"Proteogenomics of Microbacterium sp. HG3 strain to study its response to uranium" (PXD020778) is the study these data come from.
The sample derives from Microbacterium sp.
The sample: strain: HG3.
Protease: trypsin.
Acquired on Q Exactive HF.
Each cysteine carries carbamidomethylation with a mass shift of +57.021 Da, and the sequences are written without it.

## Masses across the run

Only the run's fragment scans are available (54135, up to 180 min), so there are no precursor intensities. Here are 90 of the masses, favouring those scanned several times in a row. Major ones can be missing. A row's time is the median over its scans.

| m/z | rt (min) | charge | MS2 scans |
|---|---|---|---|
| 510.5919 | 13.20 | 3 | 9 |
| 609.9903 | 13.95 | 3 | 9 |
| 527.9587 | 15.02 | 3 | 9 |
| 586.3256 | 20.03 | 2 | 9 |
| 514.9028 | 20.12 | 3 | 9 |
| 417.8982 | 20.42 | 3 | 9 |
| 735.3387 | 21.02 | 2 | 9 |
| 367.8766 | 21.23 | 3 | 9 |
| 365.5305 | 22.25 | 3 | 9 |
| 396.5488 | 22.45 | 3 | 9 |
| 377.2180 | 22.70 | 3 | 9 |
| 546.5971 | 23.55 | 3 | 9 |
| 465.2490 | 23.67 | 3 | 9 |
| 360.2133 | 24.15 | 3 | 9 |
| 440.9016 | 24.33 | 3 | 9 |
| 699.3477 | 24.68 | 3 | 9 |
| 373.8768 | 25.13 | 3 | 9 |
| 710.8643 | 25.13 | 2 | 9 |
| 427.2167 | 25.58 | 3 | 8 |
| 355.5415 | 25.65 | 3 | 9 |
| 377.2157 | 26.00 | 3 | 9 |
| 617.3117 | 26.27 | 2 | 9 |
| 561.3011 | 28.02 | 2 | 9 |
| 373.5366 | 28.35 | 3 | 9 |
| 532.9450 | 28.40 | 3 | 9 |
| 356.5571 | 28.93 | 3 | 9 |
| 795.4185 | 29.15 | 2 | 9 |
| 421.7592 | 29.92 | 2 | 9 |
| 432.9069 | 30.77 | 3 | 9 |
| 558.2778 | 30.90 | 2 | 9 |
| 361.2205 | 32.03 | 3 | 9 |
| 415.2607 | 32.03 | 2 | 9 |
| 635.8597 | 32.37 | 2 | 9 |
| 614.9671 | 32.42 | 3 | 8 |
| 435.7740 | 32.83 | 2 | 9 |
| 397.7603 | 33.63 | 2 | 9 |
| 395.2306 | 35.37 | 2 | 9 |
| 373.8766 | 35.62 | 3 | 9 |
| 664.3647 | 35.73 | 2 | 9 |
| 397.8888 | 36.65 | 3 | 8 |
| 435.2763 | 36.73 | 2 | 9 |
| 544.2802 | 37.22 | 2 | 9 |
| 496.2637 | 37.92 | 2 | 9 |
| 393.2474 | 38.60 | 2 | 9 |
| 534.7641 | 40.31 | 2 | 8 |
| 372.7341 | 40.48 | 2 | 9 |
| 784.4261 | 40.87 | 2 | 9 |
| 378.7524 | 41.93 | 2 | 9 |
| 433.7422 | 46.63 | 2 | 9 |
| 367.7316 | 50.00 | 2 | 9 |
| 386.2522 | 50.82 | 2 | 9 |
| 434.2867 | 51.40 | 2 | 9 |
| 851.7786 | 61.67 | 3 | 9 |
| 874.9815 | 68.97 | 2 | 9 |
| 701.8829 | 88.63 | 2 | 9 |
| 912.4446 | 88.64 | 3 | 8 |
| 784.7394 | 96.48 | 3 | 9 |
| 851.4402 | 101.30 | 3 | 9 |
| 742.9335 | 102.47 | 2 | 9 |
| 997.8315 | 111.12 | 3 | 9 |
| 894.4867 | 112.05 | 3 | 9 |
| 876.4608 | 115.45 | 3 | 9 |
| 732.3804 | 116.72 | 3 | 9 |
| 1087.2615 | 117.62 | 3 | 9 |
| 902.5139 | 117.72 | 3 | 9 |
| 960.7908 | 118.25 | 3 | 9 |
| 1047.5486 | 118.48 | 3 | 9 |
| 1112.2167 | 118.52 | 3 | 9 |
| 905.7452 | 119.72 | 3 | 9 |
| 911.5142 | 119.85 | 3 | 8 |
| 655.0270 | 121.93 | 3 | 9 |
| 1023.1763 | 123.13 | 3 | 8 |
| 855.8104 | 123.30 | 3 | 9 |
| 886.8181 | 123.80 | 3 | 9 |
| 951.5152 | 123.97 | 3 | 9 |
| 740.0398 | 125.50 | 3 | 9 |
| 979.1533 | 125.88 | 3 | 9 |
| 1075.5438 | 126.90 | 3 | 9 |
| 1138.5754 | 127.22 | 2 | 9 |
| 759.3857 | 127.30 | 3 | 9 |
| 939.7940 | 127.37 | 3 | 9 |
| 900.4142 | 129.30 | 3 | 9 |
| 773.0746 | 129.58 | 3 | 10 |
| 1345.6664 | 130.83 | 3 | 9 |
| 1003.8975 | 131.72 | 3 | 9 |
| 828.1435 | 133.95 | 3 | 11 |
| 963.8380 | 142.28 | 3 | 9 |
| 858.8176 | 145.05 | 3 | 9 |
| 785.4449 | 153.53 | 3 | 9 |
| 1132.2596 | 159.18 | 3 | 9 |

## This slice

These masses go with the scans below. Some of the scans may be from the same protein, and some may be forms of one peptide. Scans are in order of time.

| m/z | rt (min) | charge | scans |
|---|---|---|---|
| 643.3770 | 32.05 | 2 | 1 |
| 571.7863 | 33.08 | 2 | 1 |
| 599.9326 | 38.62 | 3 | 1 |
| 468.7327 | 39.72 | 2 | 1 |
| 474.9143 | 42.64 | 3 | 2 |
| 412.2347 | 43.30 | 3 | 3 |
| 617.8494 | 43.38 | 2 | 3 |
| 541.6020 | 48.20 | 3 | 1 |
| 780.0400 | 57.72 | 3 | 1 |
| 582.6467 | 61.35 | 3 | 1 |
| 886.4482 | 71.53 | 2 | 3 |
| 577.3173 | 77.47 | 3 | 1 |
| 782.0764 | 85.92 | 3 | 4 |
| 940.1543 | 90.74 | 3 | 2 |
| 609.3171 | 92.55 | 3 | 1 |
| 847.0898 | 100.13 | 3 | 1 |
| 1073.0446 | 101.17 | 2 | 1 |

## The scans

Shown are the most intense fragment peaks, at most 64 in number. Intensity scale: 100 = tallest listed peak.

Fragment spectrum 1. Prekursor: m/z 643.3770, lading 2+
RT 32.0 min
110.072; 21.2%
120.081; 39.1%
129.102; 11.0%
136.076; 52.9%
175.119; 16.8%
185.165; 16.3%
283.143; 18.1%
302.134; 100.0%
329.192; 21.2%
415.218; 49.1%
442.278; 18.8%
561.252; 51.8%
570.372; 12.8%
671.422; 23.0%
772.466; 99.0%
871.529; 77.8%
Labelled peaks:
mz,ion
175.119,y1
329.192,y3
442.278,y4
570.372,y5
671.422,y6
772.466,y7
871.529,y8
302.134,b3
415.218,b4
Sequence: SDVIVTTKLPGR
Confidence in the match: confident, 99%

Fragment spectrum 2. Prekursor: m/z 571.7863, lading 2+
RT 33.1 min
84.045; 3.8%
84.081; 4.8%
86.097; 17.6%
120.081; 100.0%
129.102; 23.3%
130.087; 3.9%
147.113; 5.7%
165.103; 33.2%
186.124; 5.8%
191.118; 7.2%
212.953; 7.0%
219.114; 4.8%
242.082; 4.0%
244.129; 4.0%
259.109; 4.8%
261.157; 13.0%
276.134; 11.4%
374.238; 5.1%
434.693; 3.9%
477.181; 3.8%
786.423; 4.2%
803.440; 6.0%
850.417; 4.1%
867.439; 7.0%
Labelled peaks:
mz,ion
147.113,y1
261.157,y2
374.238,y3
867.439,y7
276.134,b2
129.102,y1-H2O
130.087,y1-NH3
244.129,y2-NH3
803.440,y7-CH4SO
850.417,y7-NH3
259.109,b2-NH3
191.118,int AF-CO
219.114,int AF
84.045,Q-NH3 immonium
84.081,K-NH3 immonium
86.097,L/I immonium
120.081,F immonium
Sequence: FQQM[Oxidation]AFLNK
Confidence in the match: confident, 99%
Protein: DNA gyrase subunit B (gyrB, A0AAJ5VBE1, Microbacterium maritypicum)

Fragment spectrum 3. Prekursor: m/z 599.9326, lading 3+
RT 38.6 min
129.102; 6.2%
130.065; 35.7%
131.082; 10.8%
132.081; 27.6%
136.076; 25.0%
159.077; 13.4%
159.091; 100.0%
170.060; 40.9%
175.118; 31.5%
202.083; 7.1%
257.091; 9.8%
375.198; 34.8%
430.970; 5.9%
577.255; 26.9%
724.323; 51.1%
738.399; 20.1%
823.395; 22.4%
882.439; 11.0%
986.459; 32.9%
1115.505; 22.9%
Labelled peaks:
mz,ion
175.118,y1
375.198,y3
577.255,y5
724.323,y6
823.395,y7
986.459,y8
1115.505,y9
131.082,int SA-CO
159.077,int SA
202.083,int SN
136.076,Y immonium
159.091,W immonium
Sequence: WSNSAHEYVFSDAER
Confidence in the match: confident, 99%
Protein: DNA gyrase subunit B (gyrB, A0AAJ5VBE1, Microbacterium maritypicum)

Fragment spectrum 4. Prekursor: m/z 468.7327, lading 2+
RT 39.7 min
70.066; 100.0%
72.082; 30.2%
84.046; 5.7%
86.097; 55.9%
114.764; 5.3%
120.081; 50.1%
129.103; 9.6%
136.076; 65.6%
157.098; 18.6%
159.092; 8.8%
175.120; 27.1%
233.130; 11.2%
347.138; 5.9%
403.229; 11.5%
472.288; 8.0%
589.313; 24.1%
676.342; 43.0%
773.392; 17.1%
Labelled peaks:
mz,ion
175.120,y1
403.229,y3
589.313,y4
676.342,y5
773.392,y6
233.130,a2
70.066,P immonium
72.082,V immonium
84.046,E-H2O immonium
136.076,Y immonium
159.092,W immonium
Sequence: YPSWVER
Confidence in the match: confident, 99%

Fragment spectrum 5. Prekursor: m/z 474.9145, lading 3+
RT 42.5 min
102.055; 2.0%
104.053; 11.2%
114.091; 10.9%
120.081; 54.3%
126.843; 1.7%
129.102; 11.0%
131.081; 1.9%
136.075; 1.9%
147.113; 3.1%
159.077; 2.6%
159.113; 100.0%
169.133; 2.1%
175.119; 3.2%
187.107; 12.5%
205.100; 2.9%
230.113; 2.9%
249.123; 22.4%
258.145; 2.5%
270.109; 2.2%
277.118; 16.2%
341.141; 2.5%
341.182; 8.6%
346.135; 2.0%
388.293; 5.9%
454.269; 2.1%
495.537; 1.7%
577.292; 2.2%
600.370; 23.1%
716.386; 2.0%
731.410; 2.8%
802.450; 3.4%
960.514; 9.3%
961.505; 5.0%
Labelled peaks:
mz,ion
147.113,y1
388.293,y3
600.370,y5
731.410,y6
802.450,y7
960.514,y9
187.107,b2
129.102,y1-H2O
159.113,a2
131.081,int SA-CO
159.077,int SA
230.113,int SAA
249.123,int FE-CO
277.118,int FE
341.182,int PDK
102.055,E immonium
104.053,M immonium
120.081,F immonium
Sequence: SVFESAAMPDKLK
Confidence in the match: confident, 99%
Protein: DNA gyrase subunit B (gyrB, A0AAJ5VBE1, Microbacterium maritypicum)

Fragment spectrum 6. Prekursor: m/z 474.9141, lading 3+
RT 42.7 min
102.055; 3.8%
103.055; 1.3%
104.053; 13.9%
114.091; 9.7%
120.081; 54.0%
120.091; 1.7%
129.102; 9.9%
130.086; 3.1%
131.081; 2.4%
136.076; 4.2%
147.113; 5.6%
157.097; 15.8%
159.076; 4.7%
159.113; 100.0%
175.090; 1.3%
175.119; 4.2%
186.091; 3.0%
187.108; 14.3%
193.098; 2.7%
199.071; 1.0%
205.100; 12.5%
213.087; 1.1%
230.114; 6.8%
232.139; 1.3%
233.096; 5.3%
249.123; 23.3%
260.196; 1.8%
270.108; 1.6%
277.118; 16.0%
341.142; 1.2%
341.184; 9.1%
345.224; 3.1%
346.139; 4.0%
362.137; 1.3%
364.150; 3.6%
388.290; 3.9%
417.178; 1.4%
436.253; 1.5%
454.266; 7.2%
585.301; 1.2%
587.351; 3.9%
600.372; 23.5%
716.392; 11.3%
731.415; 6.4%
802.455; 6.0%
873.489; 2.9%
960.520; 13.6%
The same precursor as scan 5 and at about the same time. The peaks in common include that scan's b2, y1, y3, y5, y6, y7 and y9.
Labelled peaks:
mz,ion
147.113,y1
260.196,y2
388.290,y3
600.372,y5
731.415,y6
802.455,y7
873.489,y8
960.520,y9
187.108,b2
129.102,y1-H2O
130.086,y1-NH3
159.113,a2
131.081,int SA-CO
159.076,int SA
213.087,int PD
230.114,int SAA
249.123,int FE-CO
277.118,int FE
341.184,int PDK
346.139,int FES-H2O
364.150,int FES
454.266,int PDKL
102.055,E immonium
104.053,M immonium
120.081,F immonium
Sequence: SVFESAAMPDKLK
Confidence in the match: confident, 99%
Protein: DNA gyrase subunit B (gyrB, A0AAJ5VBE1, Microbacterium maritypicum)

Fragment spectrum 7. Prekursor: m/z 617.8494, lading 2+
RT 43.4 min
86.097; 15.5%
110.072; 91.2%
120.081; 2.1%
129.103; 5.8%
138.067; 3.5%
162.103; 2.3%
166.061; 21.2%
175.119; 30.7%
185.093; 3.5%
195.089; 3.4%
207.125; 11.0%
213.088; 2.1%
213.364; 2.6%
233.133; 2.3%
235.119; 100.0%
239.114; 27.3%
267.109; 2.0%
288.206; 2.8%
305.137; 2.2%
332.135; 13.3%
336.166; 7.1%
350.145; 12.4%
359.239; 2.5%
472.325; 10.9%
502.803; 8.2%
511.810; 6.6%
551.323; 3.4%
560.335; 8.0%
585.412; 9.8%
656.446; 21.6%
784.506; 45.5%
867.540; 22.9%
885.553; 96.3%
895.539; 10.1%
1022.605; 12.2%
Labelled peaks:
mz,ion
175.119,y1
288.206,y2
359.239,y3
472.325,y4
585.412,y5
656.446,y6
784.506,y7
885.553,y8
1022.605,y9
511.810,y9++
560.335,y10++
213.088,b2
350.145,b3
867.540,y8-H2O
502.803,y9-H2O++
332.135,b3-H2O
185.093,a2
207.125,int PH-CO
235.119,int PH
239.114,int HT
336.166,int PHT
86.097,L/I immonium
110.072,H immonium
Sequence: DPHTQAILALR
Confidence in the match: confident, 99%
Protein: DNA gyrase subunit B (gyrB, A0AAJ5VBE1, Microbacterium maritypicum)

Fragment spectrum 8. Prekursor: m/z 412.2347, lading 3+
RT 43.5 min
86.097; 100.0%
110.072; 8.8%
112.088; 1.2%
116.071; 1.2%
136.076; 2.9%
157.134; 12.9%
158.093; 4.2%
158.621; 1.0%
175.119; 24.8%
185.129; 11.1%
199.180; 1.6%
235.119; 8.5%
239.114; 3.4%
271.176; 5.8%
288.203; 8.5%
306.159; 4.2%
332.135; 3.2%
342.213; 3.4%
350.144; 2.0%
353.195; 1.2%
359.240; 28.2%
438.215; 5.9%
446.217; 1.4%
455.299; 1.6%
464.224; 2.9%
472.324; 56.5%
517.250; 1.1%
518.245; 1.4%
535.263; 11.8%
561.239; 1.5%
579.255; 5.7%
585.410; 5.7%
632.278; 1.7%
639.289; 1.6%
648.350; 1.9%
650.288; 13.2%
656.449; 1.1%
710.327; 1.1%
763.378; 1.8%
Same neutral mass as scan 7, in a different charge state and at about the same time. The peaks in common include that scan's b3, y1, y2, y3, y4, y5 and y6.
Labelled peaks:
mz,ion
175.119,y1
288.203,y2
359.240,y3
472.324,y4
585.410,y5
656.449,y6
350.144,b3
579.255,b5
650.288,b6
763.378,b7
158.093,y1-NH3
271.176,y2-NH3
342.213,y3-NH3
455.299,y4-NH3
332.135,b3-H2O
561.239,b5-H2O
632.278,b6-H2O
157.134,int AI-CO
185.129,int AI
235.119,int PH
239.114,int HT
464.224,int PHTQ
535.263,int PHTQA
648.350,int PHTQAI
86.097,L/I immonium
110.072,H immonium
112.088,R-NH3 immonium
Sequence: DPHTQAILALR
Confidence in the match: confident, 99%
Protein: DNA gyrase subunit B (gyrB, A0AAJ5VBE1, Microbacterium maritypicum)

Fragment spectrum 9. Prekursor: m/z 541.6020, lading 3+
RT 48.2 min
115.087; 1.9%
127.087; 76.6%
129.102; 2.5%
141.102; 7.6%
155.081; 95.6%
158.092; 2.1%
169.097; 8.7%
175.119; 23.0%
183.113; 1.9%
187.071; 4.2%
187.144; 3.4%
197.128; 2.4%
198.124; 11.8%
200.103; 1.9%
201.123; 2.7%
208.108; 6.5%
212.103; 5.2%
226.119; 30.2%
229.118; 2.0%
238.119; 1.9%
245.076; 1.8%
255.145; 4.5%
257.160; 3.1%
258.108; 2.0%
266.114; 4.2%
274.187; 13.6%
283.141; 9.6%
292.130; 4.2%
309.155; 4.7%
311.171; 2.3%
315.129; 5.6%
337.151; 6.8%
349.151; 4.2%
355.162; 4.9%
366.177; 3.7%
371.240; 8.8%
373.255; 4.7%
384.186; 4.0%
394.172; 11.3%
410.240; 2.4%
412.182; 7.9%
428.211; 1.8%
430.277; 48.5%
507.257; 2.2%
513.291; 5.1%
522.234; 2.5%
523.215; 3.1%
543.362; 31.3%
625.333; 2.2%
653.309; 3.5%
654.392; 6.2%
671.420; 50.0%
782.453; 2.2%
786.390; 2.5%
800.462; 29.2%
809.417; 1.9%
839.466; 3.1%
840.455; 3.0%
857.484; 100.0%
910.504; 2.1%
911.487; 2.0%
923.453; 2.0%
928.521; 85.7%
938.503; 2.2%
Labelled peaks:
mz,ion
175.119,y1
274.187,y2
371.240,y3
786.390,y6
923.453,y7
229.118,b2
158.092,y1-NH3
257.160,y2-NH3
201.123,a2
Sequence: LDELTQHWNDPVR
Confidence in the match: fairly confident, 90%
Protein: ABC-F family ATP-binding cassette domain-containing protein (PWF71_05240, A0AAJ5VD99, Microbacterium maritypicum)

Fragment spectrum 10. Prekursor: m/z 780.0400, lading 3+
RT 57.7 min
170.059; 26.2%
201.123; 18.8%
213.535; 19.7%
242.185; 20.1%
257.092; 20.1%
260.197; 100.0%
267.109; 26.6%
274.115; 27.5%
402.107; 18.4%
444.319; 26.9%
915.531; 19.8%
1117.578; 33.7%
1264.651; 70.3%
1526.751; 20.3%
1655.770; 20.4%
Relative to scan 3, this peptide measures about 540.32 Da heavier. Moved by the same mass: scan 3's y3 to 915.531 (y8 here), y5 to 1117.578 (y10 here), y6 to 1264.651 (y11 here).
Labelled peaks:
mz,ion
260.197,y2
444.319,y4
915.531,y8
1117.578,y10
1264.651,y11
274.115,b2
242.185,y2-H2O
267.109,int HE
Sequence: WSNSAHEYVFSDAERDALLK
Confidence in the match: fairly confident, 90%
Protein: DNA gyrase subunit B (gyrB, A0AAJ5VBE1, Microbacterium maritypicum)

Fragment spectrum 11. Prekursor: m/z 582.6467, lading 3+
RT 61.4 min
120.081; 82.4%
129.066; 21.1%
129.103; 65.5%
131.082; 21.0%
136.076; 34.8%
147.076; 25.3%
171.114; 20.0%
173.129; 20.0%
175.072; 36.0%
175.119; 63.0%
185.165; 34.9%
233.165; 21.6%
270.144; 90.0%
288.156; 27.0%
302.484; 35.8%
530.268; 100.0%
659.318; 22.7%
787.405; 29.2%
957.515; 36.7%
Labelled peaks:
mz,ion
175.119,y1
530.268,y5
659.318,y6
787.405,y7
957.515,y9
175.072,b2
288.156,b3
270.144,b3-H2O
147.076,a2
129.066,int AG
171.114,int LG
Sequence: SSLLGM[Oxidation]LAGIKEPNSGR
Confidence in the match: fairly confident, 90%
Protein: ABC-F family ATP-binding cassette domain-containing protein (PWF71_05240, A0AAJ5VD99, Microbacterium maritypicum)

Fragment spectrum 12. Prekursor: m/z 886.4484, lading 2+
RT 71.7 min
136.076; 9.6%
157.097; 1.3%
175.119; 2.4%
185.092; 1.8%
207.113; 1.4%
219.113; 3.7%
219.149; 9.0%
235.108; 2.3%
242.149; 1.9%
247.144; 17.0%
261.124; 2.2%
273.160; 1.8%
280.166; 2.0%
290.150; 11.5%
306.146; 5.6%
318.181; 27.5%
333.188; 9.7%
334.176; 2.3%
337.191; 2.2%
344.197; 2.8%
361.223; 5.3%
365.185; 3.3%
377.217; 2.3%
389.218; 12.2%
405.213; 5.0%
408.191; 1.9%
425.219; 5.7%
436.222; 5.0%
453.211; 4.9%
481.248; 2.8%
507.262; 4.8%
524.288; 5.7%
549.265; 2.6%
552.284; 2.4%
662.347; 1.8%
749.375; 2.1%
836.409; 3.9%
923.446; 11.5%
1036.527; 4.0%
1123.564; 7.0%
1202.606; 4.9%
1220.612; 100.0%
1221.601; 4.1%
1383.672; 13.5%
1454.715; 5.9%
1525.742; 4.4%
Labelled peaks:
mz,ion
175.119,y1
333.188,y3
549.265,y5
662.347,y6
749.375,y7
836.409,y8
923.446,y9
1036.527,y10
1123.564,y11
1220.612,y12
1383.672,y13
1454.715,y14
1525.742,y15
247.144,b2
318.181,b3
389.218,b4
552.284,b5
1202.606,y12-H2O
219.149,a2
361.223,a4
524.288,a5
157.097,int PS-CO
185.092,int PS
207.113,int AY-CO
219.113,int FA
235.108,int AY
261.124,int YP
290.150,int FAA
306.146,int AAY
453.211,int FAAY
136.076,Y immonium
Sequence: VFAAYPSLSSSITDASR
Confidence in the match: confident, 99%
Protein: NAD(P)H-quinone dehydrogenase (F6W70_15255, A0AAD3ZYS6, Microbacterium maritypicum)

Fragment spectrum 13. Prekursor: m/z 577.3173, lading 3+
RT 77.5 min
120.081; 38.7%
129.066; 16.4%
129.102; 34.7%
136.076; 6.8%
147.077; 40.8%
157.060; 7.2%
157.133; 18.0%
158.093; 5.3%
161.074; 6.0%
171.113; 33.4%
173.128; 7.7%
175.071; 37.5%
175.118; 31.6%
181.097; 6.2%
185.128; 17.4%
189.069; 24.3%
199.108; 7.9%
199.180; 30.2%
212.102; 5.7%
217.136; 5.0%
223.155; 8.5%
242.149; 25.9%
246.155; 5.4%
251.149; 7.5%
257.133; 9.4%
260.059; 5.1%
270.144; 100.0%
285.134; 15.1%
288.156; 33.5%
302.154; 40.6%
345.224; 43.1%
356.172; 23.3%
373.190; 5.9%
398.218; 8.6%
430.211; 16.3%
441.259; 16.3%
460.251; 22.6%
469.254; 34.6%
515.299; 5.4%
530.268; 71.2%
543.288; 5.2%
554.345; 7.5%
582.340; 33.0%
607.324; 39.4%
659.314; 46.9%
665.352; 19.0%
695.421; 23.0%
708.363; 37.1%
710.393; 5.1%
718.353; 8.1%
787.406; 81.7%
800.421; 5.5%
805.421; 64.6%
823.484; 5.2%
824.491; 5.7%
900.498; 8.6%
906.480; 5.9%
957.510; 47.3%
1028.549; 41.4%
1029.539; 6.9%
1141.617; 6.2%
Relative to scan 11, this peptide measures about 15.99 Da lighter. The peaks in common include scan 11's b2, b3, y1, y5, y6, y7 and y9.
Labelled peaks:
mz,ion
175.118,y1
530.268,y5
659.314,y6
787.406,y7
900.498,y8
957.510,y9
1028.549,y10
665.352,y13++
175.071,b2
288.156,b3
158.093,y1-NH3
157.060,b2-H2O
270.144,b3-H2O
147.077,a2
129.066,int AG
161.074,int GM-CO
171.113,int LG
189.069,int GM
212.102,int PN
242.149,int LAG
302.154,int LGM
373.190,int GMLA
Sequence: SSLLGMLAGIKEPNSGR
Confidence in the match: fairly confident, 90%
Protein: ABC-F family ATP-binding cassette domain-containing protein (PWF71_05240, A0AAJ5VD99, Microbacterium maritypicum)
Another precursor seems to contribute: IAFHILQTPTFDVAR, 3+, precursor 576.99. Ions: b2 185.128, y2 246.155, y3 345.224, y4 460.251, b4 469.254, b5 582.340, y5 607.324, b6 695.421, y6 708.363, y7 805.421, b7 823.484

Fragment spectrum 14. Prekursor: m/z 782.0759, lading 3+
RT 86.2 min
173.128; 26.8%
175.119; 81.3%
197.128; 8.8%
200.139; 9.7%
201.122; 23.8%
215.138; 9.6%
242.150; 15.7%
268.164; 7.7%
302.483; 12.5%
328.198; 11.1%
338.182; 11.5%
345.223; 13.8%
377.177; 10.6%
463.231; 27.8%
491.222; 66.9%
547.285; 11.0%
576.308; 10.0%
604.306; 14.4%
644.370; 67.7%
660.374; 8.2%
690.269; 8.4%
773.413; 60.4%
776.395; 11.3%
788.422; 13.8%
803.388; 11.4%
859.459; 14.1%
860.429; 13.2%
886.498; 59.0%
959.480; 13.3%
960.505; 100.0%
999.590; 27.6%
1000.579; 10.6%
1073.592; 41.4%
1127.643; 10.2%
Labelled peaks:
mz,ion
175.119,y1
345.223,y3
644.370,y6
773.413,y7
886.498,y8
999.590,y9
1127.643,y10
200.139,b2
328.198,b3
776.395,precursor-NH3+++
173.128,int SI-CO
201.122,int SI
242.150,int IQ
Sequence: AKQPGEYGADSIQILEGLEAVR
Confidence in the match: fairly confident, 90%
Protein: DNA gyrase subunit B (gyrB, A0AAJ5VBE1, Microbacterium maritypicum)

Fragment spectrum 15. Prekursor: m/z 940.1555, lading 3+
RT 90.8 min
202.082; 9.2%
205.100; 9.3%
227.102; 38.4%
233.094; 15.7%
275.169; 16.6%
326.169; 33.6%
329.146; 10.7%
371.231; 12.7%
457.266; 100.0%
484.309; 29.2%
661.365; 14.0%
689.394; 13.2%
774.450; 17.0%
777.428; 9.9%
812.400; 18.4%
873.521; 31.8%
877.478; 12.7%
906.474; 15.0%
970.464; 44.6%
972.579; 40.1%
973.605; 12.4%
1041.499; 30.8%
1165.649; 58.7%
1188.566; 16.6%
Labelled peaks:
mz,ion
275.169,y3
812.400,y7
970.464,y9
1041.499,y10
1188.566,y11
661.365,b6
774.450,b7
873.521,b8
972.579,b9
371.231,y4-NH3
202.082,int GSG
689.394,int PEHLIV
Sequence: ALPEHLIVVGSGVTGAEFASAYM[Oxidation]NLGAK
Confidence in the match: fairly confident, 90%
Protein: NAD(P)H-quinone dehydrogenase (F6W70_15255, A0AAD3ZYS6, Microbacterium maritypicum)

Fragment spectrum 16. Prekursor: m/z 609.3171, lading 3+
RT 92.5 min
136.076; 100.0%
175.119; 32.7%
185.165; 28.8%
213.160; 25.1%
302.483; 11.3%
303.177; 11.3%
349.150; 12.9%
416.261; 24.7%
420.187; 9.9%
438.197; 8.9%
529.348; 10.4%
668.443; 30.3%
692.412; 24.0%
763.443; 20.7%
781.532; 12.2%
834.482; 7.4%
Labelled peaks:
mz,ion
175.119,y1
303.177,y2
416.261,y3
529.348,y4
692.412,y5
763.443,y6
834.482,y7
213.160,b2
185.165,a2
349.150,int GGYA
136.076,Y immonium
Sequence: IVEPFEGGYAAYILQR
Confidence in the match: leaning, 65%
Other contenders: LVEPFEGGYAAYILQR - doubtful, 20%
The I/L forms fit the peaks equally well.
Protein: ABC-F family ATP-binding cassette domain-containing protein (PWF71_05240, A0AAJ5VD99, Microbacterium maritypicum)

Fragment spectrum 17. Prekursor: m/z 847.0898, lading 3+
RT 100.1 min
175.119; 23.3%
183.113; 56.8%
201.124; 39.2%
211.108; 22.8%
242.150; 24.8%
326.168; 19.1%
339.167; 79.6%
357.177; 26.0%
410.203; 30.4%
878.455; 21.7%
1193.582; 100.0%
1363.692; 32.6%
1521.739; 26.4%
Labelled peaks:
mz,ion
175.119,y1
1193.582,y10
1363.692,y12
357.177,b3
211.108,b2-H2O
339.167,b3-H2O
410.203,b4-H2O
201.124,a2
242.150,int IQ
Sequence: EVQAMIQAFGTGIGEEFDIEKAR
Confidence in the match: tentative, 60%
Other contenders: other - tentative, 40%
Protein: DNA gyrase subunit B (gyrB, A0AAJ5VBE1, Microbacterium maritypicum), if the peptide is right

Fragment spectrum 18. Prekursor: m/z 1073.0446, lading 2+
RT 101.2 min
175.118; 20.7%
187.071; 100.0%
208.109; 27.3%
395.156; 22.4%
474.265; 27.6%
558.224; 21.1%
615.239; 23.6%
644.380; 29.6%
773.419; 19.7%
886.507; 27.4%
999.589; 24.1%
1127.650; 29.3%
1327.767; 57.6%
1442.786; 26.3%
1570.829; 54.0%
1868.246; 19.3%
Compared with scan 14, this peptide measures about 199.13 Da lighter. The peaks in common include scan 14's y1, y6, y7, y8, y9 and y10.
Labelled peaks:
mz,ion
175.118,y1
474.265,y4
644.380,y6
773.419,y7
886.507,y8
999.589,y9
1127.650,y10
1327.767,y12
1442.786,y13
1570.829,y15
208.109,b2-H2O
395.156,b4-NH3
558.224,b5-NH3
615.239,b6-NH3
187.071,int GE
Sequence: QPGEYGADSIQILEGLEAVR
Confidence in the match: confident, 99%
Protein: DNA gyrase subunit B (gyrB, A0AAJ5VBE1, Microbacterium maritypicum)

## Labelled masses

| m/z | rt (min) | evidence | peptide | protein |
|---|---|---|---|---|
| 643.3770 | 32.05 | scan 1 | SDVIVTTKLPGR | - |
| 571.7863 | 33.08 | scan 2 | FQQM[Oxidation]AFLNK | gyrB |
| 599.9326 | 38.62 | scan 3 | WSNSAHEYVFSDAER | gyrB |
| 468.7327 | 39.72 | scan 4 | YPSWVER | - |
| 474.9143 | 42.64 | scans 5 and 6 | SVFESAAMPDKLK | gyrB |
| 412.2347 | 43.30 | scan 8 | DPHTQAILALR | gyrB |
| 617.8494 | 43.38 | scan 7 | DPHTQAILALR | gyrB |
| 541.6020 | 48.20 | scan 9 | LDELTQHWNDPVR | ABC-F family ATP-binding cassette domain-containing protein (A0AAJ5VD99) |
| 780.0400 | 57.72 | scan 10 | WSNSAHEYVFSDAERDALLK | gyrB |
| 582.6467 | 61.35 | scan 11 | SSLLGM[Oxidation]LAGIKEPNSGR | ABC-F family ATP-binding cassette domain-containing protein (A0AAJ5VD99) |
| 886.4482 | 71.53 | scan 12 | VFAAYPSLSSSITDASR | NAD(P)H-quinone dehydrogenase (A0AAD3ZYS6) |
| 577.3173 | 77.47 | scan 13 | SSLLGMLAGIKEPNSGR | ABC-F family ATP-binding cassette domain-containing protein (A0AAJ5VD99) |
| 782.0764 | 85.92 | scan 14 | AKQPGEYGADSIQILEGLEAVR | gyrB |
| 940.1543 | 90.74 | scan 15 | ALPEHLIVVGSGVTGAEFASAYM[Oxidation]NLGAK | NAD(P)H-quinone dehydrogenase (A0AAD3ZYS6) |
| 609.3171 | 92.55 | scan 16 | IVEPFEGGYAAYILQR (I or L uncertain) | ABC-F family ATP-binding cassette domain-containing protein (A0AAJ5VD99) |
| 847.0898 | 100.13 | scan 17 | EVQAMIQAFGTGIGEEFDIEKAR (uncertain) | gyrB, if the peptide is right |
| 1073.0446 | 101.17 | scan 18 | QPGEYGADSIQILEGLEAVR | gyrB |

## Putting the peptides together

- Scans 2, 3, 5, 6, 7, 8, 10, 14 and 18: 7 peptides of DNA gyrase subunit B (gyrB, A0AAJ5VBE1, Microbacterium maritypicum). These scans cover residues 28-49, 221-229, 445-457, 486-496 and 587-606 of its 689 residues. Scan 17 may belong here too.
- Scans 9, 11, 13 and 16: 3 peptides of ABC-F family ATP-binding cassette domain-containing protein (PWF71_05240, A0AAJ5VD99, Microbacterium maritypicum). These scans cover residues 44-60, 200-215 and 363-375 of its 607 residues.
- Scans 12 and 15: 2 peptides of NAD(P)H-quinone dehydrogenase (F6W70_15255, A0AAD3ZYS6, Microbacterium maritypicum). These scans cover residues 192-219 and 458-474 of its 482 residues.